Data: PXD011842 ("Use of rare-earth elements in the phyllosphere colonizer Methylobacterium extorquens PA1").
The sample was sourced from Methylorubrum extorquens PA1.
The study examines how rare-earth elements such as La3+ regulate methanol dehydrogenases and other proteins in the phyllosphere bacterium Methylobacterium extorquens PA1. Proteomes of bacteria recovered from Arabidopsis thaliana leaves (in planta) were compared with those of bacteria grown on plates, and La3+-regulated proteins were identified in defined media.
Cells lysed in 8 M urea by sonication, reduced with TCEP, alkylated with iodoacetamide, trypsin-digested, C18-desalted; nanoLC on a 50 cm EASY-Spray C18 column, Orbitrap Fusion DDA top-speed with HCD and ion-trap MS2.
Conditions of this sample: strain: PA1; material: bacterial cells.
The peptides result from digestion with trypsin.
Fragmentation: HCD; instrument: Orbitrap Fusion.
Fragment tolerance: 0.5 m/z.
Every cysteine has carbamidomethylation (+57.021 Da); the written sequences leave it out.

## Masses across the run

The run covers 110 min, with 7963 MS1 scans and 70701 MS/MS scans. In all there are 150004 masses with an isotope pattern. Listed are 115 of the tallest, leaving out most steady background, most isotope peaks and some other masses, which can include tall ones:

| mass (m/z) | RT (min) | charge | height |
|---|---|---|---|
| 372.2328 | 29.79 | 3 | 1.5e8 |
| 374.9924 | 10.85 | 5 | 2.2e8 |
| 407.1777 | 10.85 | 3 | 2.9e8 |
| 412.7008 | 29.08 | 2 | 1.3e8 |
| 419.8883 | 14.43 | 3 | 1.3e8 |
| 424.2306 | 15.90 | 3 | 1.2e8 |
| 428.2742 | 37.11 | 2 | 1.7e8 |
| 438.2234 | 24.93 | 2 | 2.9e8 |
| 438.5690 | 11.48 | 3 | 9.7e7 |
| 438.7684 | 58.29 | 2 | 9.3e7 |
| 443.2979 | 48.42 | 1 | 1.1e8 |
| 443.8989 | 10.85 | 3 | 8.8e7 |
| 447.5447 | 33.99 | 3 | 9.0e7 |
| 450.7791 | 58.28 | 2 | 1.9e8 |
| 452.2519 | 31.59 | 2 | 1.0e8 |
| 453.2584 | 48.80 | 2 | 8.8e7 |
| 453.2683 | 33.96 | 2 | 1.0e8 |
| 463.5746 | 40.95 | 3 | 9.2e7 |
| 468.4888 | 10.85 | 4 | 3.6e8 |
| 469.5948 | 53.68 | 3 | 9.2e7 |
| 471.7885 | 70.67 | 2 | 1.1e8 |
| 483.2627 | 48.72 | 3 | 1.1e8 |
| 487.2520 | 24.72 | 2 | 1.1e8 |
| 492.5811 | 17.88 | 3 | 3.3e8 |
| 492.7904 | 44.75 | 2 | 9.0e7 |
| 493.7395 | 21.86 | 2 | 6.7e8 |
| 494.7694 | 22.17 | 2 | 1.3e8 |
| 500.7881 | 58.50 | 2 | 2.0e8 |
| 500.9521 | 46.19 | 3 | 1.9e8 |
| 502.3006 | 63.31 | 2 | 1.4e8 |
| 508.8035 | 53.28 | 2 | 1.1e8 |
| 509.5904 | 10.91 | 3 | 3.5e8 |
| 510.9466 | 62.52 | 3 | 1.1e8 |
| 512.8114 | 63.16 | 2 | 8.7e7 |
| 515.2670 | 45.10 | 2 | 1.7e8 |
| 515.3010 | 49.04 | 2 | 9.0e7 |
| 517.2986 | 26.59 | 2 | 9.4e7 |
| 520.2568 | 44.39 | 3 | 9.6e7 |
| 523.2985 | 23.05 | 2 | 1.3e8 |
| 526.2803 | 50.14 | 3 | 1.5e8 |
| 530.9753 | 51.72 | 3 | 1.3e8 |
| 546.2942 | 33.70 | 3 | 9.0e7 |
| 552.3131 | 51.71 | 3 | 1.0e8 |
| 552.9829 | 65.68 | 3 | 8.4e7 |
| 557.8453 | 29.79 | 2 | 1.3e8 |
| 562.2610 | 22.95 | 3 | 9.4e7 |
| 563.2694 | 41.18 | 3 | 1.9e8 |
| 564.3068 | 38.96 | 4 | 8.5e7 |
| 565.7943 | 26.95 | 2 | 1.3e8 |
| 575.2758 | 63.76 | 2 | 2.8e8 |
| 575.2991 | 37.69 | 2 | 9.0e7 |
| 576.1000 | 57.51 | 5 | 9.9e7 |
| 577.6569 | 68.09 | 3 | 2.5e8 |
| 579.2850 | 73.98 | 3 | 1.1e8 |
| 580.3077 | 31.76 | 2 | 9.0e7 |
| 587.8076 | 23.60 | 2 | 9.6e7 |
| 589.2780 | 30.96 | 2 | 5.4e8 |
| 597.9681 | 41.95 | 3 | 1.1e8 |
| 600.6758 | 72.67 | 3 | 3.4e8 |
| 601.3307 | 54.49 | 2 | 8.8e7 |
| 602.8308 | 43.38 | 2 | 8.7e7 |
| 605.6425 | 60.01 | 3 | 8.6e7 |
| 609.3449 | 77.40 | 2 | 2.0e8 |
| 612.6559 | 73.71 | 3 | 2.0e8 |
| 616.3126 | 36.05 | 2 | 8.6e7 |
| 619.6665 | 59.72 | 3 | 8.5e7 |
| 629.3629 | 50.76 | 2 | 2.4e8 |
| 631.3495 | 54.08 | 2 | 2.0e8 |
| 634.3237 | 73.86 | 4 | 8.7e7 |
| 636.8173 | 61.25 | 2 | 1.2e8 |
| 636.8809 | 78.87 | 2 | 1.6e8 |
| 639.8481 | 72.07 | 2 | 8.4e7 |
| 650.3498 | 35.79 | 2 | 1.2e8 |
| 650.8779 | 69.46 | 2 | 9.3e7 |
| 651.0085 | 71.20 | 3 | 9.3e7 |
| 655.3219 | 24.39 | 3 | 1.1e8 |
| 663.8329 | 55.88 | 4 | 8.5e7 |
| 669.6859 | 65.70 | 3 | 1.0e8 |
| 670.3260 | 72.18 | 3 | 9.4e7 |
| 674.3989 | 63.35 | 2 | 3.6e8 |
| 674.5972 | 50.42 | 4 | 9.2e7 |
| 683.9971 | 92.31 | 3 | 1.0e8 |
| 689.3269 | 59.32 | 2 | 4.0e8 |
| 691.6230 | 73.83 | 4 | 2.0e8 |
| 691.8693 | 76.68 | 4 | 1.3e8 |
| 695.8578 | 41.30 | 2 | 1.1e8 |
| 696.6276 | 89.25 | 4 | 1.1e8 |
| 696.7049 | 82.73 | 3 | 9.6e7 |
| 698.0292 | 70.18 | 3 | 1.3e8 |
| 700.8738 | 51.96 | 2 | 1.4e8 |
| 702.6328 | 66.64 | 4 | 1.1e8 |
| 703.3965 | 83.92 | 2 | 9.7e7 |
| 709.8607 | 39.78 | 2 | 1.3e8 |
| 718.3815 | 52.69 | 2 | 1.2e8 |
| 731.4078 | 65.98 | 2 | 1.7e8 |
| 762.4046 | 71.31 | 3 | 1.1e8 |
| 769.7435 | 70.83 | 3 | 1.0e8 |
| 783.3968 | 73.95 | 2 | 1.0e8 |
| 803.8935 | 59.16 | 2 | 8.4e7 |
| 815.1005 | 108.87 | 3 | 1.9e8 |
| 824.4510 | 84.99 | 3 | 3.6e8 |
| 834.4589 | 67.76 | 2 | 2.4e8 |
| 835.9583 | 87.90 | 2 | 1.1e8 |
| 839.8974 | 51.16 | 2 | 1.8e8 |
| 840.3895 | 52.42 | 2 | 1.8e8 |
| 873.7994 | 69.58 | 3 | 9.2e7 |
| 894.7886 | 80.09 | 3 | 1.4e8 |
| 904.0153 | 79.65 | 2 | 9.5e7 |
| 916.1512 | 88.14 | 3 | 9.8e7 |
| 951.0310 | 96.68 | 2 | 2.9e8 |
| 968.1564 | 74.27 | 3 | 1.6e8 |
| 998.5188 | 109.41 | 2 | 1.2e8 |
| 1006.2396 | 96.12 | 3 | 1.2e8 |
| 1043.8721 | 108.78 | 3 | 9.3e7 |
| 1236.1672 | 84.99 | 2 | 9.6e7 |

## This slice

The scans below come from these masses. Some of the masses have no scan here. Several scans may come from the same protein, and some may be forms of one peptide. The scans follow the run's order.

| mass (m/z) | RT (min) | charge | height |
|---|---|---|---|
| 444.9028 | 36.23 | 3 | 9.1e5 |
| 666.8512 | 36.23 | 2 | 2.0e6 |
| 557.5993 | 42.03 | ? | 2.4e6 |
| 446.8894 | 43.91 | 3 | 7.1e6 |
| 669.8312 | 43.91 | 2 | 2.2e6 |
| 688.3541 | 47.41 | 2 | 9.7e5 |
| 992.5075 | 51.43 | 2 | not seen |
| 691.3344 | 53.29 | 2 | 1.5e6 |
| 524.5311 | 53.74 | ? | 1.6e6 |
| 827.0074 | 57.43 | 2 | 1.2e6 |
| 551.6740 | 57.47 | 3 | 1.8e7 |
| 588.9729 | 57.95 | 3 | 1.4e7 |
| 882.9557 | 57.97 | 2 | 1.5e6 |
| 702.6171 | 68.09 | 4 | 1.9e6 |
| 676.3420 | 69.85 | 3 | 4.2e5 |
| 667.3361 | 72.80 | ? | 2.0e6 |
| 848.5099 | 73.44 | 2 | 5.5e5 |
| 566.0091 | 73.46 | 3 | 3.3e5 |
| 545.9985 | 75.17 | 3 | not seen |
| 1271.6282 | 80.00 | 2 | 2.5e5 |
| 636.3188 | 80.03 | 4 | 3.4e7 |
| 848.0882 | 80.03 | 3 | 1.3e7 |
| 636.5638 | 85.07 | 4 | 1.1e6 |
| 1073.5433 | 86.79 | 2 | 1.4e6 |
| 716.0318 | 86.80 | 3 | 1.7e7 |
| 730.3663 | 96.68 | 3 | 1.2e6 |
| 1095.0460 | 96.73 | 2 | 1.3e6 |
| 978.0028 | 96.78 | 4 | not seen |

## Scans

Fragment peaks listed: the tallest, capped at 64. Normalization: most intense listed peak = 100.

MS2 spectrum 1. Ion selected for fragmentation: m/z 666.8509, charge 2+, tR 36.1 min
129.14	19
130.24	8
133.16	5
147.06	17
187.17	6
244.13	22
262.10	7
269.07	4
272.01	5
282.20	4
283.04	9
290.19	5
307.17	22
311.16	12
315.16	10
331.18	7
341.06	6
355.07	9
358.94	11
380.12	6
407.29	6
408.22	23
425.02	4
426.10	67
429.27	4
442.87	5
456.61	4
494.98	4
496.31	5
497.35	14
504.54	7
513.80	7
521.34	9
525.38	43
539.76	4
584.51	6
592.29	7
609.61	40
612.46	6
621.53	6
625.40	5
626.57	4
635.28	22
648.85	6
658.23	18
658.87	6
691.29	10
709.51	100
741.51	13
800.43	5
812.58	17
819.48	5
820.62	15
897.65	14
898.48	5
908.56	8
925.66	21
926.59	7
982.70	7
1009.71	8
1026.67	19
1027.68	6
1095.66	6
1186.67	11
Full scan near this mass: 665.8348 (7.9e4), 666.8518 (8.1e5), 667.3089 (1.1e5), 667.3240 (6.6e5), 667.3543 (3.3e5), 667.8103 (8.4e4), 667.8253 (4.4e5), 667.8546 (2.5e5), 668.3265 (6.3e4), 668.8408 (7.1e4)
Explained peaks:
129.14: y1-H2O
147.06: y1
244.13: a2
290.19: y2-NH3
307.17: y2
408.22: y3
496.31: b4-NH3
521.34: y4
584.51: a5
592.29: y5
609.61: y10²⁺
612.46: b5
658.23: prec-H2O²⁺
741.51: b6
812.58: b7
820.62: y7
897.65: a8
908.56: b8-NH3
925.66: b8
926.59: b8 13C
1009.71: b9-NH3
1026.67: b9
1027.68: b9 13C
1186.67: b10
Top candidate: DRLQVEAITCK (very strong)

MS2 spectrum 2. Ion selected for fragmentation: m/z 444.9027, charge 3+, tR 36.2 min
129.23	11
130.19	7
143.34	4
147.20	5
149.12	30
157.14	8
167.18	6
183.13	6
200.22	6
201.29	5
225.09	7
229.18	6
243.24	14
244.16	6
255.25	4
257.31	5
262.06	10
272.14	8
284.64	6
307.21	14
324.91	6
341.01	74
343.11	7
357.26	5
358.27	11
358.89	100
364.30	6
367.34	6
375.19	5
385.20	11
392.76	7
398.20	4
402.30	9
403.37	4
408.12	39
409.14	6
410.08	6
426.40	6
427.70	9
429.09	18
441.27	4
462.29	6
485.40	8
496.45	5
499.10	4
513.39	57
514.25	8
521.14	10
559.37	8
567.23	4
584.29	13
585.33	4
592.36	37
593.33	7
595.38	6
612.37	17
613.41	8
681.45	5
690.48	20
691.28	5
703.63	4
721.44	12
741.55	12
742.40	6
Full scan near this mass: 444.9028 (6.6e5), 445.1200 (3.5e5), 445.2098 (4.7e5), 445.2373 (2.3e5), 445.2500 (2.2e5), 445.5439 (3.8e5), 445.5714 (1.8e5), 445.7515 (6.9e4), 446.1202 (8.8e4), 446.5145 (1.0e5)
The same neutral mass as scan 1, in a different charge state and at about the same time. The peaks in common include scan 1's b5, b6, y1, y2, y3, y4 and y5.
Explained peaks:
129.23: y1-H2O
147.20: y1
272.14: b2
307.21: y2
357.26: a3
385.20: b3
408.12: y3
409.14: y3 13C
485.40: a4
513.39: b4
514.25: b4 13C
521.14: y4
592.36: y5
593.33: y5 13C
612.37: b5
613.41: b5 13C
721.44: y6
741.55: b6
742.40: b6 13C
Top candidate: DRLQVEAITCK (very strong)

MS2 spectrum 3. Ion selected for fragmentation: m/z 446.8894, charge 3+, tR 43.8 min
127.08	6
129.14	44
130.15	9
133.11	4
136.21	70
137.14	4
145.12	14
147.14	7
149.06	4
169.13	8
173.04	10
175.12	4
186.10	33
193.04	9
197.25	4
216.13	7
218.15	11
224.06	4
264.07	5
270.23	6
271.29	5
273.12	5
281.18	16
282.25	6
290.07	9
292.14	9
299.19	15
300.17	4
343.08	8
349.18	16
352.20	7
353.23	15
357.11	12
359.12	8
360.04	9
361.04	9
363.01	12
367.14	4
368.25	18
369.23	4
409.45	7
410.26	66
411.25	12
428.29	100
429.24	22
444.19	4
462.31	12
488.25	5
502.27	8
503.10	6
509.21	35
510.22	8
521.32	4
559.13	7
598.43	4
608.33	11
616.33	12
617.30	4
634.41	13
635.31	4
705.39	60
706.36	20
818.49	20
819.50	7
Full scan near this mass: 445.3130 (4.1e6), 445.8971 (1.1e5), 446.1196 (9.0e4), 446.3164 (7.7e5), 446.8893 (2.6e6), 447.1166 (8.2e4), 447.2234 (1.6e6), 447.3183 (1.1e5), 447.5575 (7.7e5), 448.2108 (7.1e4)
Explained peaks:
129.14: y1-H2O
136.21: immonium Y
145.12: a2
147.14: y1
173.04: b2
175.12: y3²⁺
218.15: y2
349.18: y3
353.23: y6²⁺
502.27: y9²⁺
509.21: y4
510.22: y4 13C
521.32: b5
608.33: y5
616.33: b6-H2O
634.41: b6
635.31: b6 13C
705.39: y6
706.36: y6 13C
818.49: y7
819.50: y7 13C
Top candidate: DGYGKLPVCMAK (very strong)

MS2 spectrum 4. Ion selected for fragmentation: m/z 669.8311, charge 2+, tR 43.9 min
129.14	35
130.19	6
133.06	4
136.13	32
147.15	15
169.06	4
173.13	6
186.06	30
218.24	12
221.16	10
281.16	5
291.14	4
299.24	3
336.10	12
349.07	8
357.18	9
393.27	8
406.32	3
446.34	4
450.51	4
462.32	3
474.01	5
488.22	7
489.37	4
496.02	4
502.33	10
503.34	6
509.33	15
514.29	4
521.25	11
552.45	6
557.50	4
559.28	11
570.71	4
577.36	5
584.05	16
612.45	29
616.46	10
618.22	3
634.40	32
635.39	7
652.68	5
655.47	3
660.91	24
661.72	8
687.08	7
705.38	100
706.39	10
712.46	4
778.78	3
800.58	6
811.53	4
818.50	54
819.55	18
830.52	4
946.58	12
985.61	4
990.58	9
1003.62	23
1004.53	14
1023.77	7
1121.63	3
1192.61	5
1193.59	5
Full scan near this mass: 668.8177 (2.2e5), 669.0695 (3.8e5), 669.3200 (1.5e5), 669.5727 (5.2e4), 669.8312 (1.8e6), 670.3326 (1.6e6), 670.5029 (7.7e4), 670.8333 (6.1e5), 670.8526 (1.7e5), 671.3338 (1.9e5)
Same neutral mass as scan 3, in a different charge state and at about the same time. The peaks in common include scan 3's b6, y1, y2, y3, y4, y6, y7 and y9²⁺.
Explained peaks:
129.14: y1-H2O
136.13: immonium Y
147.15: y1
173.13: b2
218.24: y2
336.10: b3
349.07: y3
393.27: b4
474.01: y8²⁺
502.33: y9²⁺
509.33: y4
521.25: b5
584.05: y10²⁺
612.45: y11²⁺
616.46: b6-H2O
634.40: b6
635.39: b6 13C
660.91: prec-H2O²⁺
705.38: y6
706.39: y6 13C
800.58: y7-H2O
818.50: y7
819.55: y7 13C
830.52: b8
946.58: y8
985.61: y9-H2O
990.58: b9
1003.62: y9
1004.53: y9 13C
1121.63: b10
1192.61: b11
1193.59: b11 13C
Top candidate: DGYGKLPVCMAK (very strong)

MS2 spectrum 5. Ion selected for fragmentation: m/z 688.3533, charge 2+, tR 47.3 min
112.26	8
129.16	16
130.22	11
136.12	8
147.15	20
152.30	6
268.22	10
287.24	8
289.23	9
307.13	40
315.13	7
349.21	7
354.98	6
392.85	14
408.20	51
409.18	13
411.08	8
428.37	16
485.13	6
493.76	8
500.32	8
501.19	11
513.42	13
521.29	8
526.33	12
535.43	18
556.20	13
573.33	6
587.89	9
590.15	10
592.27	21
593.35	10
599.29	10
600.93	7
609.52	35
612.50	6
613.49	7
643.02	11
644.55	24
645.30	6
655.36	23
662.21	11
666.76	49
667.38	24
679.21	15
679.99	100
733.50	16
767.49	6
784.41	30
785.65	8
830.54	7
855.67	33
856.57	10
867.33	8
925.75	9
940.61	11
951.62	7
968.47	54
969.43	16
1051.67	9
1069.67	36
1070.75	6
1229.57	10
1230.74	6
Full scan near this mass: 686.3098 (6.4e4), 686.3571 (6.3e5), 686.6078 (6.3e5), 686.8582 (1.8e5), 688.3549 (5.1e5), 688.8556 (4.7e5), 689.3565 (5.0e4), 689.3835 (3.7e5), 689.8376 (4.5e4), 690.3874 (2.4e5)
Explained peaks: -
Top candidate: no peptide assigned

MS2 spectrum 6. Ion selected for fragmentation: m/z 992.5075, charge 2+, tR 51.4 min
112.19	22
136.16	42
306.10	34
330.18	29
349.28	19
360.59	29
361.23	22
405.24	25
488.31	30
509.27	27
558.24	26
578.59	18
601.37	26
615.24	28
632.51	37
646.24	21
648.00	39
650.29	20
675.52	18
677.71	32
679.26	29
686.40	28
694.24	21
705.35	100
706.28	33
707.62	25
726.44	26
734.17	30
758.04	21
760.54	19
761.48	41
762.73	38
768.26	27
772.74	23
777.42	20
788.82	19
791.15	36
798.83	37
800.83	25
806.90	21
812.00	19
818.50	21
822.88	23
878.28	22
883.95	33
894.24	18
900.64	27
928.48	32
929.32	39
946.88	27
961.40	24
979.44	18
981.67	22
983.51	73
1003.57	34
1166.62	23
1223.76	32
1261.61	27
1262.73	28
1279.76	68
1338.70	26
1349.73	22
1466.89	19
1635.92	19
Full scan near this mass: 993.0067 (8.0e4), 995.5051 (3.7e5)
Relative to scan 4, the neutral mass is about 645.35 Da heavier. The peaks in common include that scan's y3, y4, y6 and y9. Shifted by that mass: scan 4's b3 to 981.67 (b9 here), b6 to 1279.76 (b12 here), b9 to 1635.92 (b15 here).
Explained peaks:
136.16: immonium Y
349.28: y3
361.23: a4
509.27: y4
705.35: y6
706.28: y6 13C
734.17: y13²⁺
761.48: b7
798.83: y14²⁺
818.50: b8 or y7
883.95: b16²⁺
900.64: y16²⁺
981.67: b9
983.51: prec-H2O²⁺
1003.57: y9
1166.62: b11 or y10
1223.76: y11
1262.73: b12-NH3
1279.76: b12
1338.70: y12
1466.89: y13
1635.92: b15
Top candidate: LAGFEKDGYGKLPVCMAK (very strong)

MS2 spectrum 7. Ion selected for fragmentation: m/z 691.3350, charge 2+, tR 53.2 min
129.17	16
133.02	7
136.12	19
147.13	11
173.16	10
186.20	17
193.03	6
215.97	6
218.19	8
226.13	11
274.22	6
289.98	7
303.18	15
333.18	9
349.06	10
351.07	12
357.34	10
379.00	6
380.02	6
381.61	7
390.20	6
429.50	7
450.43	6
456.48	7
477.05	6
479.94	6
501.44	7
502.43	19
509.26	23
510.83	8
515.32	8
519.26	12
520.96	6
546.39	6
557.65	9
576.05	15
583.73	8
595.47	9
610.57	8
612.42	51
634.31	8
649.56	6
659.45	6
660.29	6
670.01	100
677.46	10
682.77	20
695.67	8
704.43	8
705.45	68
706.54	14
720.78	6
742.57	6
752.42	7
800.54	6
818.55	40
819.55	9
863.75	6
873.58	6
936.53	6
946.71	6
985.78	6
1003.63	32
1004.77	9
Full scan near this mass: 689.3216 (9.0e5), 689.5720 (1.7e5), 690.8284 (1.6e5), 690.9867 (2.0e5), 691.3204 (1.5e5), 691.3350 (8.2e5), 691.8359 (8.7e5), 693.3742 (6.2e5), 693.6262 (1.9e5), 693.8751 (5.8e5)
Compared with scan 4, the neutral mass is about 43.01 Da heavier. Shared peaks include scan 4's y3, y4, y6, y7, y8, y9, y9²⁺ and y11²⁺. Moved by the same mass: that scan's b2 to 215.97, b6 to 677.46, b8 to 873.58.
Explained peaks:
129.17: y1-H2O
136.12: immonium Y
147.13: y1
215.97: b2
218.19: y2
349.06: y3
351.07: a3
502.43: y9²⁺
509.26: y4
546.39: b5-H2O
612.42: y11²⁺
659.45: b6-H2O
677.46: b6
705.45: y6
706.54: y6 13C
800.54: y7-H2O
818.55: y7
819.55: y7 13C
873.58: b8
946.71: y8
1003.63: y9
1004.77: y9 13C
Top candidate: (+43.01)-DGYGKLPVCMAK (strong)

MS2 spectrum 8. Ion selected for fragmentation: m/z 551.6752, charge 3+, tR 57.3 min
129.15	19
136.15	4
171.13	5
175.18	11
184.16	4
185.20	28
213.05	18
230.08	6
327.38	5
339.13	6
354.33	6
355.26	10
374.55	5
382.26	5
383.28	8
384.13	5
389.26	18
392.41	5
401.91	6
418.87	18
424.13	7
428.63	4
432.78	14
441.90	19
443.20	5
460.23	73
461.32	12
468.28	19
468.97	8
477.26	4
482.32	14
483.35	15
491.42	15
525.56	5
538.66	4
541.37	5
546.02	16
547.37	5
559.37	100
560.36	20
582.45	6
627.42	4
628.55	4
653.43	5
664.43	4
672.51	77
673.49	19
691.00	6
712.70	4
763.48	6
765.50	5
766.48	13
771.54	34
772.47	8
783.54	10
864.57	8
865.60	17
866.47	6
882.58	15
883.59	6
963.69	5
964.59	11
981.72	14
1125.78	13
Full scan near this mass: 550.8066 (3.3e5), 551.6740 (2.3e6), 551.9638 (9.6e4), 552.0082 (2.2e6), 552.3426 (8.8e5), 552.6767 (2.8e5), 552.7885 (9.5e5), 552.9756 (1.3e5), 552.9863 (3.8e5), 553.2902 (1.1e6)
Explained peaks:
175.18: y1
213.05: b2-NH3
230.08: b2
382.26: b4-H2O
383.28: b4-NH3 or b8-H2O²⁺
389.26: y3
392.41: b8²⁺
418.87: y12³⁺
432.78: b9-H2O²⁺
441.90: b9²⁺
460.23: y4
461.32: y4 13C
482.32: b10-H2O²⁺
491.42: b10²⁺
541.37: y5-H2O
546.02: prec-H2O³⁺
559.37: y5
560.36: y5 13C
627.42: y12²⁺
672.51: y6
673.49: y6 13C
712.70: y14²⁺
765.50: b8-H2O
766.48: b8-NH3
771.54: y7
772.47: y7 13C
783.54: b8
864.57: b9-H2O
882.58: b9
883.59: b9 13C
963.69: b10-H2O
964.59: b10-NH3
981.72: b10
1125.78: y11
Top candidate: QTGLKPSAVVIVATIR (very strong)

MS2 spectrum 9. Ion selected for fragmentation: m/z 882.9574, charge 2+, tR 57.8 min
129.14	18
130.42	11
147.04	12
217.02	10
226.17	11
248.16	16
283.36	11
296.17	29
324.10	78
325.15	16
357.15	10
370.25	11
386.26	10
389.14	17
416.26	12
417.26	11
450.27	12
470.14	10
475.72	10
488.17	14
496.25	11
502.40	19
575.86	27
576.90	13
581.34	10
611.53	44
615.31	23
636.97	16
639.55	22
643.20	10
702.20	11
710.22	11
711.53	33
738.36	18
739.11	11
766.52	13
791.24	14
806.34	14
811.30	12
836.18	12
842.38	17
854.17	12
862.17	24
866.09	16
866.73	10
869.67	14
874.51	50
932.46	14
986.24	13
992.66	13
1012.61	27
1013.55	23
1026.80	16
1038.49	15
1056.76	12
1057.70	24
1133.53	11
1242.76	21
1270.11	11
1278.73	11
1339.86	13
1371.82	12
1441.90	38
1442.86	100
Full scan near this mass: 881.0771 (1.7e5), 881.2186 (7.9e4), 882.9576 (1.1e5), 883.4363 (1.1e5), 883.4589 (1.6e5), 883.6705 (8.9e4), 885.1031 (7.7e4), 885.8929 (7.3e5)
Explained peaks:
129.14: y1-H2O
147.04: y1
296.17: a2
324.10: b2
416.26: y4
496.25: a4
575.86: b12²⁺
581.34: b5
611.53: b13²⁺
615.31: y6
738.36: a8
766.52: b8
1038.49: y11-H2O
1056.76: y11
1441.90: y16
Top candidate: HWAEGGAGAEALAQAVVK (strong)

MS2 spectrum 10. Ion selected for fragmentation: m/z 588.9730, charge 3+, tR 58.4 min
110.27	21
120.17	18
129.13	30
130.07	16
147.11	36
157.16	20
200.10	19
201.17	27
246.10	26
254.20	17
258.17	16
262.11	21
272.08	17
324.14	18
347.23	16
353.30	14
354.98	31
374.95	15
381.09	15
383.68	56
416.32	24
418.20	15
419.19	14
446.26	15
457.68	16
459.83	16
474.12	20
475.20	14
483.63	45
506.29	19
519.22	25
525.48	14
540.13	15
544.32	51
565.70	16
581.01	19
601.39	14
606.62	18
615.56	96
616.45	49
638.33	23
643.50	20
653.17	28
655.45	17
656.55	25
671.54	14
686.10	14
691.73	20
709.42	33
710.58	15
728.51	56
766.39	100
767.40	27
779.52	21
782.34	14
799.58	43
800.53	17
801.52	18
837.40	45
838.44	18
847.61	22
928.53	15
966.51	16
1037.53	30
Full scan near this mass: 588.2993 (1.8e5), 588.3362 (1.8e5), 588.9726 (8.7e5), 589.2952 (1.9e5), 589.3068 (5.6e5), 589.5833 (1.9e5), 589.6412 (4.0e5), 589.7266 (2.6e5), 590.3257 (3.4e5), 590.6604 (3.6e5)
The same neutral mass as scan 9, in a different charge state. The peaks in common include that scan's b2, b8, y1, y4 and y6.
Explained peaks:
129.13: y1-H2O
147.11: y1
246.10: y2
324.14: b2
383.68: b8²⁺
416.32: y4
483.63: b10²⁺
506.29: b4-H2O
519.22: b11²⁺
544.32: y5
615.56: y6
616.45: y6 13C
638.33: b6
686.10: y15²⁺
709.42: b7
710.58: b7 13C
728.51: y7
766.39: b8
767.40: b8 13C
799.58: y8
800.53: y8 13C
837.40: b9
838.44: b9 13C
928.53: y9
966.51: b10
1037.53: b11
Top candidate: HWAEGGAGAEALAQAVVK (very strong)

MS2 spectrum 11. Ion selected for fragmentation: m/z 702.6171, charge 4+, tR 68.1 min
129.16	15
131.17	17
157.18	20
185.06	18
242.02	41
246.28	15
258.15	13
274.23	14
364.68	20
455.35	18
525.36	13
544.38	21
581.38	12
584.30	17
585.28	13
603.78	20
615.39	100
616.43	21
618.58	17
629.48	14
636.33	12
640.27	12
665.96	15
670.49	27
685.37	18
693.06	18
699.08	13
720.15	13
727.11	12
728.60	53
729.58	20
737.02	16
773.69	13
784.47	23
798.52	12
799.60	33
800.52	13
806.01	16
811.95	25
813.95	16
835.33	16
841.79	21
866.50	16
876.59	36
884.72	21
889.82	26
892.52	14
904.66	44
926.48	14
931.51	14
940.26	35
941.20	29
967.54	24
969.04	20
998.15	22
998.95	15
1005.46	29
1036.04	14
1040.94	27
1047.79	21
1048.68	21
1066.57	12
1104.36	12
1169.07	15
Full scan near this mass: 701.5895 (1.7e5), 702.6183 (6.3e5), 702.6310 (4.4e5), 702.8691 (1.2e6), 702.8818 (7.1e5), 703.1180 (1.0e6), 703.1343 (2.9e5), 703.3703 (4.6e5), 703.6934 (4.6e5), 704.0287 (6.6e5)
Against scan 10, the neutral mass is about 1042.54 Da heavier. Recurring here: that scan's y2, y5, y6, y7 and y8. Moved by the same mass, divided by the ion's charge: that scan's b8²⁺ to 904.66 (b17²⁺ here), b11²⁺ to 1040.94 (b20²⁺ here).
Explained peaks:
129.16: y1-H2O
242.02: b2
246.28: y2
544.38: y5
615.39: y6
616.43: y6 13C
636.33: b6-H2O
728.60: y7
729.58: y7 13C
799.60: y8
800.52: y8 13C
876.59: b16²⁺
904.66: b17²⁺
931.51: b18-H2O²⁺
940.26: b18²⁺
1005.46: b19²⁺
1040.94: b20²⁺
Top candidate: LQVEAITCKHWAEGGAGAEALAQAVVK (strong)

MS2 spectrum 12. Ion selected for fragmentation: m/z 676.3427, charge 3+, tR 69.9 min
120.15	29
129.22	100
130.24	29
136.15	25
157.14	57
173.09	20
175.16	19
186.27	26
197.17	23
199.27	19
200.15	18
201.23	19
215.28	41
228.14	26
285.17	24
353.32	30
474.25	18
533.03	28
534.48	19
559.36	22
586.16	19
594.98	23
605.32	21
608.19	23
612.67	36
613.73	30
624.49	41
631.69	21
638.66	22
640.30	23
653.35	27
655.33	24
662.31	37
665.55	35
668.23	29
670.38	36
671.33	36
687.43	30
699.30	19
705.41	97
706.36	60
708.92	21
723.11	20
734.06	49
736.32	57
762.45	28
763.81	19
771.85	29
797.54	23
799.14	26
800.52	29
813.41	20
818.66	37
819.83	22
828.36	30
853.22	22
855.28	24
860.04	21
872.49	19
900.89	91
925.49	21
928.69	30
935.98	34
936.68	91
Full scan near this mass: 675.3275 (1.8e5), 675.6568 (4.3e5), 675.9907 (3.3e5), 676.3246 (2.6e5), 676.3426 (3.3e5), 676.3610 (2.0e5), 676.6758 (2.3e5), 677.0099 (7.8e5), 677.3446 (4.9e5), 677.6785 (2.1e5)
Against scan 6, the neutral mass is about 43.01 Da heavier. Shared peaks include that scan's y6, y13²⁺ and y16²⁺.
Explained peaks:
120.15: immonium F
129.22: a1 or y1-H2O
136.15: immonium Y
157.14: b1
175.16: y3²⁺
201.23: y2-NH3
228.14: b2
285.17: b3
353.32: y6²⁺
605.32: b11²⁺
608.19: y5
612.67: y11²⁺
624.49: y17³⁺
662.31: b12²⁺
687.43: y6-H2O
705.41: y6
734.06: y13²⁺
800.52: y7-H2O
818.66: y7
819.83: y7 13C
900.89: y16²⁺
935.98: y17²⁺
Top candidate: (+43.01)-LAGFEKDGYGKLPVCMAK (strong)

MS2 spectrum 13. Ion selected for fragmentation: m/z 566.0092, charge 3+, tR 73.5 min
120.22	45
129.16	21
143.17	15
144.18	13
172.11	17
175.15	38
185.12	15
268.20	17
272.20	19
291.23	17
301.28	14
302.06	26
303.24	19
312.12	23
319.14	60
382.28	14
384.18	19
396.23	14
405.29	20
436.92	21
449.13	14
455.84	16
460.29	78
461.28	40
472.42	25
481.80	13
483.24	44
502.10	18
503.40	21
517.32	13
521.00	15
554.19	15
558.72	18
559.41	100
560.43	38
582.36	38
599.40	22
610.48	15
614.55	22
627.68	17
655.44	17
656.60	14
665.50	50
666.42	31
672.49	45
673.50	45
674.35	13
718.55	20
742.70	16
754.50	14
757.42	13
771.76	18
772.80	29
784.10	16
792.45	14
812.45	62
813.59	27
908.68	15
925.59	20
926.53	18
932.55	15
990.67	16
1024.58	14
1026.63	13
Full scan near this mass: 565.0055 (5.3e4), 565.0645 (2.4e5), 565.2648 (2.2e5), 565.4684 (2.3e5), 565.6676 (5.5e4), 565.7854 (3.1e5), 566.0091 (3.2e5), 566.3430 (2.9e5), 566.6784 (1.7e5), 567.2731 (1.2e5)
Relative to scan 8, this peptide measures about 43.00 Da heavier. The peaks in common include scan 8's y1, y4, y5, y6 and y12²⁺. Shifted by that mass: that scan's b9 to 925.59, b10 to 1024.58.
Explained peaks:
172.11: b1
175.15: y1
312.12: b3-H2O
460.29: y4
559.41: y5
560.43: y5 13C
627.68: y12²⁺
655.44: y6-NH3
672.49: y6
925.59: b9
1024.58: b10
Top candidate: (+43.01)-QTGLKPSAVVIVATIR (strong)

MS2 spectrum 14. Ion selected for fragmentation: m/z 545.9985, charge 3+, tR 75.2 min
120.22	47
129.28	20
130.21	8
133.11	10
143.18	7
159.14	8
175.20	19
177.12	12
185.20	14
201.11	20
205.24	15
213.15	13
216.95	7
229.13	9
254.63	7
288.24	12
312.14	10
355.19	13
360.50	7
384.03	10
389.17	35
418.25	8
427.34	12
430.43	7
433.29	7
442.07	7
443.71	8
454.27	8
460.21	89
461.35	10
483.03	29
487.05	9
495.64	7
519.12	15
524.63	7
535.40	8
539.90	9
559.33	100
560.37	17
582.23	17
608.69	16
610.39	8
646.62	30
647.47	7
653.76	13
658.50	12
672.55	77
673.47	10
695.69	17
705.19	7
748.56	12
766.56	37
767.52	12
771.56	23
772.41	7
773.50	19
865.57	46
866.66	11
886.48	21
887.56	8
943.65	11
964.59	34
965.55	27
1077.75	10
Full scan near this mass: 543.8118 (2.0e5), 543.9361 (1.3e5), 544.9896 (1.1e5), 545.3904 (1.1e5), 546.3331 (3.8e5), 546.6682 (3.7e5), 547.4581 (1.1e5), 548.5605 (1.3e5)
Compared with scan 8, this peptide measures about 17.03 Da lighter. Shared peaks include that scan's y1, y3, y4, y5, y6 and y7. Shifted by that mass, divided by the ion's charge: scan 8's b2 to 213.15, b8 to 766.56, b8²⁺ to 384.03, b9 to 865.57, b9²⁺ to 433.29.
Explained peaks:
175.20: y1
185.20: a2
213.15: b2
288.24: y2
384.03: b8²⁺
389.17: y3
433.29: b9²⁺
460.21: y4
461.35: y4 13C
483.03: b10²⁺
559.33: y5
560.37: y5 13C
672.55: y6
673.47: y6 13C
766.56: b8
767.52: b8 13C
771.56: y7
772.41: y7 13C
865.57: b9
866.66: b9 13C
964.59: b10
965.55: b10 13C
1077.75: b11
Top candidate: (-17.03)-QTGLKPSAVVIVATIR (very strong)

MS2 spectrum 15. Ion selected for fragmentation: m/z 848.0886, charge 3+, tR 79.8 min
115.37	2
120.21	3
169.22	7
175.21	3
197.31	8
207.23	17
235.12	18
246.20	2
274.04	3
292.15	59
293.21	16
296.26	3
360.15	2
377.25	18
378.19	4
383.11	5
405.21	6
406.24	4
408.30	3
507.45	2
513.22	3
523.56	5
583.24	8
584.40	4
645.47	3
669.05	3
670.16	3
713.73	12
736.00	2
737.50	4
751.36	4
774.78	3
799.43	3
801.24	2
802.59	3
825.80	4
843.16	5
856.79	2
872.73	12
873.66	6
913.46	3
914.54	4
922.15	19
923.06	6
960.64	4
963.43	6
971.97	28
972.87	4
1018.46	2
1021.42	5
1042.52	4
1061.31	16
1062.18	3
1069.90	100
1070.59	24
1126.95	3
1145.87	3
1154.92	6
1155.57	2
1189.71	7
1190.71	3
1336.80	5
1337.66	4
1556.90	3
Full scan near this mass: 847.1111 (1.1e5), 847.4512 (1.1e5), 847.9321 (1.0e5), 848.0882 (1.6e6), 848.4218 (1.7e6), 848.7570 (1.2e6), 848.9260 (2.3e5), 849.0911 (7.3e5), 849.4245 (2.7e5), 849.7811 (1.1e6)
Explained peaks:
120.21: immonium F
175.21: y1
207.23: a2
235.12: b2
246.20: y2
274.04: b3-H2O
292.15: b3
377.25: a4
383.11: y3
405.21: b4
713.73: y19³⁺
737.50: y12²⁺
872.73: b16²⁺ or y15²⁺
922.15: y16²⁺
1042.52: y9
1069.90: y19²⁺
1154.92: y21²⁺
Top candidate: SFGLPVVVGVNHFFQDTDAEHAR (very strong)

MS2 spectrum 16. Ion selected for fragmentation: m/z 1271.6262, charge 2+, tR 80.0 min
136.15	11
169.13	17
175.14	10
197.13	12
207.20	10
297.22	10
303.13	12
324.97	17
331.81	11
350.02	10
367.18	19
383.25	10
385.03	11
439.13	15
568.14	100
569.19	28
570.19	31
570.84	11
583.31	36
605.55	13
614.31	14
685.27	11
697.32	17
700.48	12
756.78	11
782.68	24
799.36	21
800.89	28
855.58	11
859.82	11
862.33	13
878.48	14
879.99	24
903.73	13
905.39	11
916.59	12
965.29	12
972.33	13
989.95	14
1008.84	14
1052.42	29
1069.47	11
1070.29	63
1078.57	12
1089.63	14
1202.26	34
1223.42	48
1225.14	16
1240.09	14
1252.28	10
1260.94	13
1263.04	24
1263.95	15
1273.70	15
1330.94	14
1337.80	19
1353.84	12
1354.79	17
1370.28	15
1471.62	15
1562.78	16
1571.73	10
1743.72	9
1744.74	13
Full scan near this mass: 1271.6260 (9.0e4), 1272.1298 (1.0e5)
Explained peaks:
175.14: y1
207.20: a2
383.25: y3
583.31: y5
700.48: b7
799.36: y7 or b8
1069.47: b11 or y19²⁺
1353.84: b13
1743.72: y15
1744.74: y15 13C
Top candidate: SFGLPVVVGVNHFFQDTDAEHAR (strong)

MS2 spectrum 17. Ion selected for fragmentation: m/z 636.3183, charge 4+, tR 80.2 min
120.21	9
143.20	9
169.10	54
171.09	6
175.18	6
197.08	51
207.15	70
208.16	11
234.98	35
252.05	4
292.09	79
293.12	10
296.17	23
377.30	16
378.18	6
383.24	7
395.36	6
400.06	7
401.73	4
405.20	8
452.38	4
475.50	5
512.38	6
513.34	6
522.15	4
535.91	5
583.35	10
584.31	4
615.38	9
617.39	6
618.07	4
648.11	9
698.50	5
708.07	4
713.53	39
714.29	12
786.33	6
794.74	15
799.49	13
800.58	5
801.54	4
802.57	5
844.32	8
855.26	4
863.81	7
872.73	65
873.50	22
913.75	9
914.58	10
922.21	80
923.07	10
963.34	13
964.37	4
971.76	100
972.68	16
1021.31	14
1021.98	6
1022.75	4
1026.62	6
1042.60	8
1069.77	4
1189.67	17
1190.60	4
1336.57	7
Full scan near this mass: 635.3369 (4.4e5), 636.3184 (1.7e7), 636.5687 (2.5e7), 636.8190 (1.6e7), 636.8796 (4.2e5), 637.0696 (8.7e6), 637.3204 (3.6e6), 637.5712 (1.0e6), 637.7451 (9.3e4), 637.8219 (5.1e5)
Same neutral mass as scan 15, at another charge and at about the same time. Shared peaks include that scan's b2, b3, b4, y1, y3, y9, y16²⁺ and y19³⁺.
Explained peaks:
120.21: immonium F
175.18: y1
207.15: a2
234.98: b2
292.09: b3
377.30: a4
383.24: y3
405.20: b4
512.38: y4
583.35: y5
584.31: y5 13C
615.38: y16³⁺
648.11: y17³⁺
698.50: y6
713.53: y19³⁺
794.74: y13²⁺
799.49: y7 or b8
872.73: b16²⁺ or y15²⁺
914.58: y8
922.21: y16²⁺
971.76: y17²⁺
1021.31: y18²⁺
1042.60: y9
1189.67: y10
1190.60: y10 13C
1336.57: y11
Top candidate: SFGLPVVVGVNHFFQDTDAEHAR (very strong)

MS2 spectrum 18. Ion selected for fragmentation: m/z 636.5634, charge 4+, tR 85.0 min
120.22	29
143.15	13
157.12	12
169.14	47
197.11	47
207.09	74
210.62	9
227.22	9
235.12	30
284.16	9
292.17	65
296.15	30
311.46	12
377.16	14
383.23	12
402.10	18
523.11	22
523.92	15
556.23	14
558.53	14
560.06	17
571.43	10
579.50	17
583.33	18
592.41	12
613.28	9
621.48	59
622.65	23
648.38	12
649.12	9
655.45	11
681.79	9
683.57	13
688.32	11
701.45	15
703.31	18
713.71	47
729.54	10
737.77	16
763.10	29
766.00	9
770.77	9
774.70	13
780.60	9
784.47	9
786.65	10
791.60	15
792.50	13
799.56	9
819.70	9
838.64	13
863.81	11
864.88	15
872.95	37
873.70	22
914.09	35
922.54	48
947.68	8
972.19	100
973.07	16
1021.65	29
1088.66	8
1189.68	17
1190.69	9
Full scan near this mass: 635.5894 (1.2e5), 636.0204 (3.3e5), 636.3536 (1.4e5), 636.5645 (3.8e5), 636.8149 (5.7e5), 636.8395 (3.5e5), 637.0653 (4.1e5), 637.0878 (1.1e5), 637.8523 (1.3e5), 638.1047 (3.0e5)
Against scan 17, the neutral mass is about 0.98 Da heavier. Recurring here: scan 17's b2, b3, y3, y5, y16²⁺, y17²⁺, y18²⁺ and y19³⁺.
Explained peaks:
120.22: immonium F
157.12: y1-H2O
207.09: a2
235.12: b2
292.17: b3
383.23: y3
583.33: y5
713.71: y19³⁺
799.56: b8
819.70: y22³⁺
872.95: y15²⁺ or b16²⁺
922.54: y16²⁺
972.19: y17²⁺
1021.65: y18²⁺
1189.68: y10 or b12-H2O
Top candidate: SFGLPVVVGVN(+0.98)HFFQDTDAEHAR (weak); else SFGLPVVVGVNHFFQ(+0.98)DTDAEHAR (very weak)
Same sequence; the site is what is uncertain.

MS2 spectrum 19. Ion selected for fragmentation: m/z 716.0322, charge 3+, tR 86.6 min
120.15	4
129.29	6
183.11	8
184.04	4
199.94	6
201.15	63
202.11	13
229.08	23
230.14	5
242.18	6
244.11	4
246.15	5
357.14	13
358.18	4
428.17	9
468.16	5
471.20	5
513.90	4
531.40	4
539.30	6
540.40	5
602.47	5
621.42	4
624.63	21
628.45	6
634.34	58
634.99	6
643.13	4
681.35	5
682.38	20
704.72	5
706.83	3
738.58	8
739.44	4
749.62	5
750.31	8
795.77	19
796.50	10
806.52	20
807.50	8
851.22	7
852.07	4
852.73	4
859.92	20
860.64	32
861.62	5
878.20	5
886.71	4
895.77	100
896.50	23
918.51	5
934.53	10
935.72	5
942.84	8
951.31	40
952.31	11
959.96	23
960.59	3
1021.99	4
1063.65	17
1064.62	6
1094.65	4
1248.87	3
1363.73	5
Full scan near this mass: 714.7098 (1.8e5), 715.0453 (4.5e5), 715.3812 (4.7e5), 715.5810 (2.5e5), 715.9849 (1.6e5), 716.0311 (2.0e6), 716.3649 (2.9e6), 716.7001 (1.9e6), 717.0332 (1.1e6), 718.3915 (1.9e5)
Explained peaks:
120.15: immonium F
201.15: a2
229.08: b2
357.14: b3
358.18: b3 13C
428.17: b4
531.40: y4
539.30: b5-H2O
624.63: y11²⁺
634.34: y17-H2O³⁺ or y17-NH3³⁺
738.58: y13²⁺
795.77: y14²⁺
806.52: y7
807.50: y7 13C
859.92: y15²⁺
895.77: y16²⁺
934.53: y8
935.72: y8 13C
959.96: y17²⁺
1063.65: y9
1064.62: y9 13C
Top candidate: DLQAENLDALEKGFANLER (very strong)

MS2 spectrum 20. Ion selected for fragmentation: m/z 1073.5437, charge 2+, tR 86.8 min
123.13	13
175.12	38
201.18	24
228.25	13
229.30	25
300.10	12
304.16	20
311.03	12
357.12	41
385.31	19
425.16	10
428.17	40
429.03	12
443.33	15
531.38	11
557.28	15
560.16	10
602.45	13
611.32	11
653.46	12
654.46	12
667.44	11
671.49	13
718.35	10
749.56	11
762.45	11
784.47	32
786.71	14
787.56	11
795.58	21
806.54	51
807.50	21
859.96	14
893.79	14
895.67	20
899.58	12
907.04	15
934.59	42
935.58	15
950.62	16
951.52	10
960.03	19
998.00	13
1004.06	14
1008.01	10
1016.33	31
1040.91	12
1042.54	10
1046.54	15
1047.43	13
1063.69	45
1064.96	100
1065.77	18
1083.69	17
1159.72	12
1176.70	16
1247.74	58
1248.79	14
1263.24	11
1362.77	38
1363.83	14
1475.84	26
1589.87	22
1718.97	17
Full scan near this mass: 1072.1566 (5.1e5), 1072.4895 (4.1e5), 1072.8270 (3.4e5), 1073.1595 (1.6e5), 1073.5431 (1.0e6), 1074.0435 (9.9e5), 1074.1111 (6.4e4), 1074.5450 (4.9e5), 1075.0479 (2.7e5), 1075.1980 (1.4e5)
Same neutral mass as scan 19, in a different charge state and at about the same time. Recurring here: that scan's b4, y4, y7, y8, y9, y14²⁺, y15²⁺ and y16²⁺.
Explained peaks:
175.12: y1
201.18: a2
229.30: b2
304.16: y2
357.12: b3
428.17: b4
429.03: b4 13C
531.38: y4
557.28: b5
602.45: y5
653.46: b6-H2O
654.46: b6-NH3
671.49: b6
749.56: y6
784.47: b7
795.58: y14²⁺
806.54: y7
807.50: y7 13C
859.96: y15²⁺
895.67: y16²⁺
899.58: b8
934.59: y8
935.58: y8 13C
1016.33: y18²⁺
1046.54: y9-NH3
1063.69: y9
1064.96: prec-H2O²⁺
1083.69: b10
1159.72: y10-NH3
1176.70: y10
1247.74: y11
1248.79: y11 13C
1362.77: y12
1363.83: y12 13C
1475.84: y13
1589.87: y14
1718.97: y15
Top candidate: DLQAENLDALEKGFANLER (very strong)

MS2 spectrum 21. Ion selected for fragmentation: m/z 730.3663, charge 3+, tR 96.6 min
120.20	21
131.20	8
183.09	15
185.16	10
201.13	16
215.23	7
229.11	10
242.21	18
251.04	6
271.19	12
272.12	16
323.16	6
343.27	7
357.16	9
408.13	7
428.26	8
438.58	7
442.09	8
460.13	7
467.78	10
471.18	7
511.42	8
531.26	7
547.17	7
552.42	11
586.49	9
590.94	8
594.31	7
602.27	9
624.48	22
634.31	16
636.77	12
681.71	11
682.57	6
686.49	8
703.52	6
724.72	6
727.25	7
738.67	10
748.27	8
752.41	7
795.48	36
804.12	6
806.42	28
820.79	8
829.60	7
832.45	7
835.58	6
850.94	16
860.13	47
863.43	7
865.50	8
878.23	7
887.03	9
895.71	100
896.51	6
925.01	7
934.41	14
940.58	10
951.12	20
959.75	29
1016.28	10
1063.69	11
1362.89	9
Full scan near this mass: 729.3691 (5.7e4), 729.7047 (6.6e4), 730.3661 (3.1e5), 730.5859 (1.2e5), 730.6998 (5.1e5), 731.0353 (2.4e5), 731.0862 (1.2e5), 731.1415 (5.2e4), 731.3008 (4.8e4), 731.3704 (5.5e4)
Against scan 19, this peptide measures about 43.00 Da heavier. The peaks in common include scan 19's y8, y9, y11²⁺, y13²⁺, y14²⁺, y15²⁺, y16²⁺ and y17²⁺. Moved by the same mass: scan 19's b2 to 272.12, b4 to 471.18.
Explained peaks:
120.20: immonium F
272.12: b2
467.78: y8²⁺
471.18: b4
531.26: y4
602.27: y5
624.48: y11²⁺
681.71: y12²⁺
738.67: y13²⁺
795.48: y14²⁺
806.42: y7
850.94: y15-H2O²⁺
860.13: y15²⁺
895.71: y16²⁺
934.41: y8
959.75: y17²⁺
1016.28: y18²⁺
1063.69: y9
1362.89: y12
Top candidate: (+43.01)-DLQAENLDALEKGFANLER (moderate)

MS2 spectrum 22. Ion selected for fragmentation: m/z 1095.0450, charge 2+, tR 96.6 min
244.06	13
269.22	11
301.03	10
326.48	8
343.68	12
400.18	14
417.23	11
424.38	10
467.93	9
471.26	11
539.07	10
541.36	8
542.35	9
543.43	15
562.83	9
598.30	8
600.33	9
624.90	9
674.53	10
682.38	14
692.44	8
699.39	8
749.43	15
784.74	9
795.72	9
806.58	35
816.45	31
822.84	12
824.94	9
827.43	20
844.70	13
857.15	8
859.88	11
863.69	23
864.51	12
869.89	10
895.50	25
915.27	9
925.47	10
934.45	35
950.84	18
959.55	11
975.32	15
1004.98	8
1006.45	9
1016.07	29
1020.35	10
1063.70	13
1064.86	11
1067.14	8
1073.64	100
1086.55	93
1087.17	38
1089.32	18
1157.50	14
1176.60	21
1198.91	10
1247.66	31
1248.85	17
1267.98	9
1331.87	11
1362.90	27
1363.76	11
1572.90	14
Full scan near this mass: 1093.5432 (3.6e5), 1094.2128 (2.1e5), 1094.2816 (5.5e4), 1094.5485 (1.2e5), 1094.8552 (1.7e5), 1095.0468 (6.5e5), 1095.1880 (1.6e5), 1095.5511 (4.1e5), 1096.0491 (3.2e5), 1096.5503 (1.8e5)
Against scan 19, the neutral mass is about 43.00 Da heavier. The peaks in common include that scan's y7, y8, y9, y14²⁺, y15²⁺, y16²⁺ and y17²⁺. Moved by the same mass: that scan's b3 to 400.18, b4 to 471.26.
Explained peaks:
244.06: a2
400.18: b3
417.23: y3
471.26: b4
600.33: b5
692.44: b12²⁺
749.43: y6
795.72: y14²⁺
806.58: y7
827.43: b7
859.88: y15²⁺
895.50: y16²⁺
925.47: b8-NH3
934.45: y8
959.55: y17²⁺
1016.07: y18²⁺
1063.70: y9
1064.86: y9 13C
1176.60: y10
1247.66: y11
1248.85: y11 13C
Top candidate: (+43.01)-DLQAENLDALEKGFANLER (moderate)

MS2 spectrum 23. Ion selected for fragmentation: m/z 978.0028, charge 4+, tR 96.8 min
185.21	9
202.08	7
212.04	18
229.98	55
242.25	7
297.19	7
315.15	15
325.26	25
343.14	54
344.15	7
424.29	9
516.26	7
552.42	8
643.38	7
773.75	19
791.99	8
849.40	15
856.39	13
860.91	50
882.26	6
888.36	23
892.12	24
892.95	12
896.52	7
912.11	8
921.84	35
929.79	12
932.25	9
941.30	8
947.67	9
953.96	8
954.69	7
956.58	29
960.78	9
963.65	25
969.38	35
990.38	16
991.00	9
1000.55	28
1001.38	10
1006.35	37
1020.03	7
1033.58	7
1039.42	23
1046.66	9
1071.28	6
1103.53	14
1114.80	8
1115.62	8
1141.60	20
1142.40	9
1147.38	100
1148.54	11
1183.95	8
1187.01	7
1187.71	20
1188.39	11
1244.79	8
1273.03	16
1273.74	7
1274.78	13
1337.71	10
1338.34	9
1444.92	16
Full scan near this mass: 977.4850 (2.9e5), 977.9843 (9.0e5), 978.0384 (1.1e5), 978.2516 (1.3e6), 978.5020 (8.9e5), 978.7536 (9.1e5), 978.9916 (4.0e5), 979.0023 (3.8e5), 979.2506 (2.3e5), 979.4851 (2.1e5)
Explained peaks:
202.08: a2
212.04: b2-H2O
229.98: b2
315.15: a3
325.26: b3-H2O
343.14: b3
791.99: y23³⁺
892.12: y26³⁺
921.84: y18²⁺
929.79: y27³⁺
990.38: y19²⁺
1046.66: y20²⁺
1103.53: y21²⁺
1147.38: y33³⁺
1187.01: y23²⁺
1188.39: b34³⁺
1273.03: y25²⁺
Top candidate: (+43.01)-DALQPNLVQTLEGNPALIHGGPFANIAHGCNSVIATR (very weak)

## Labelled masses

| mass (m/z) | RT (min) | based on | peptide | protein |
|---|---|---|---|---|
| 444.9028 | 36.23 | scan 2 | DRLQVEAITCK | fhs |
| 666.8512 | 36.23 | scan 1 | DRLQVEAITCK | fhs |
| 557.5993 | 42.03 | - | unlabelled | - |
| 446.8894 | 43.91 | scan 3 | DGYGKLPVCMAK | fhs |
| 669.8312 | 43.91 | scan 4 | DGYGKLPVCMAK | fhs |
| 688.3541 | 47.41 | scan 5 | unlabelled | - |
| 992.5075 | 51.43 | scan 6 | LAGFEKDGYGKLPVCMAK | fhs |
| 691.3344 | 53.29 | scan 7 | (+43.01)-DGYGKLPVCMAK | fhs |
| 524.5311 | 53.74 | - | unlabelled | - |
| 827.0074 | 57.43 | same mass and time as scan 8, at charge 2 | QTGLKPSAVVIVATIR | fhs |
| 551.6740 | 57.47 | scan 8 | QTGLKPSAVVIVATIR | fhs |
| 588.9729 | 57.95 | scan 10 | HWAEGGAGAEALAQAVVK | fhs |
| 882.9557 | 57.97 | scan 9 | HWAEGGAGAEALAQAVVK | fhs |
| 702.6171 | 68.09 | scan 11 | LQVEAITCKHWAEGGAGAEALAQAVVK | fhs |
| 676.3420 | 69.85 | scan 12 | (+43.01)-LAGFEKDGYGKLPVCMAK | fhs |
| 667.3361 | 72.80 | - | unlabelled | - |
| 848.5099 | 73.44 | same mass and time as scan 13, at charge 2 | (+43.01)-QTGLKPSAVVIVATIR | fhs |
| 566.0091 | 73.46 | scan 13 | (+43.01)-QTGLKPSAVVIVATIR | fhs |
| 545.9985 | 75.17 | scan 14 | (-17.03)-QTGLKPSAVVIVATIR | fhs |
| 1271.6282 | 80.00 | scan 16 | SFGLPVVVGVNHFFQDTDAEHAR | fhs |
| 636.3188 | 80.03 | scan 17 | SFGLPVVVGVNHFFQDTDAEHAR | fhs |
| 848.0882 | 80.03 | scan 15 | SFGLPVVVGVNHFFQDTDAEHAR | fhs |
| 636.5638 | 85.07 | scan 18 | SFGLPVVVGVN(+0.98)HFFQDTDAEHAR (site uncertain) | fhs |
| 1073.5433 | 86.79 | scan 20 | DLQAENLDALEKGFANLER | fhs |
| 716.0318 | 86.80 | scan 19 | DLQAENLDALEKGFANLER | fhs |
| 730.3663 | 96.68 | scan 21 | (+43.01)-DLQAENLDALEKGFANLER (uncertain) | fhs, if the peptide is right |
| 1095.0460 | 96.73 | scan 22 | (+43.01)-DLQAENLDALEKGFANLER (uncertain) | fhs, if the peptide is right |
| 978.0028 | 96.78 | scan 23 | (+43.01)-DALQPNLVQTLEGNPALIHGGPFANIAHGCNSVIATR (only a guess) | fhs, if the peptide is right |

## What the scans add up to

- Scans 1, 2, 3, 4, 6, 7, 8, 9, 10, 11, 12, 13, 14, 15, 16, 17, 18, 19 and 20: 8 peptides of Formate--tetrahydrofolate ligase (fhs, A9VZT0, Methylorubrum extorquens). These scans cover residues 317-332, 344-362, 369-391, 398-426 and 472-489 of its 557 residues. Scans 21, 22 and 23 may belong here too.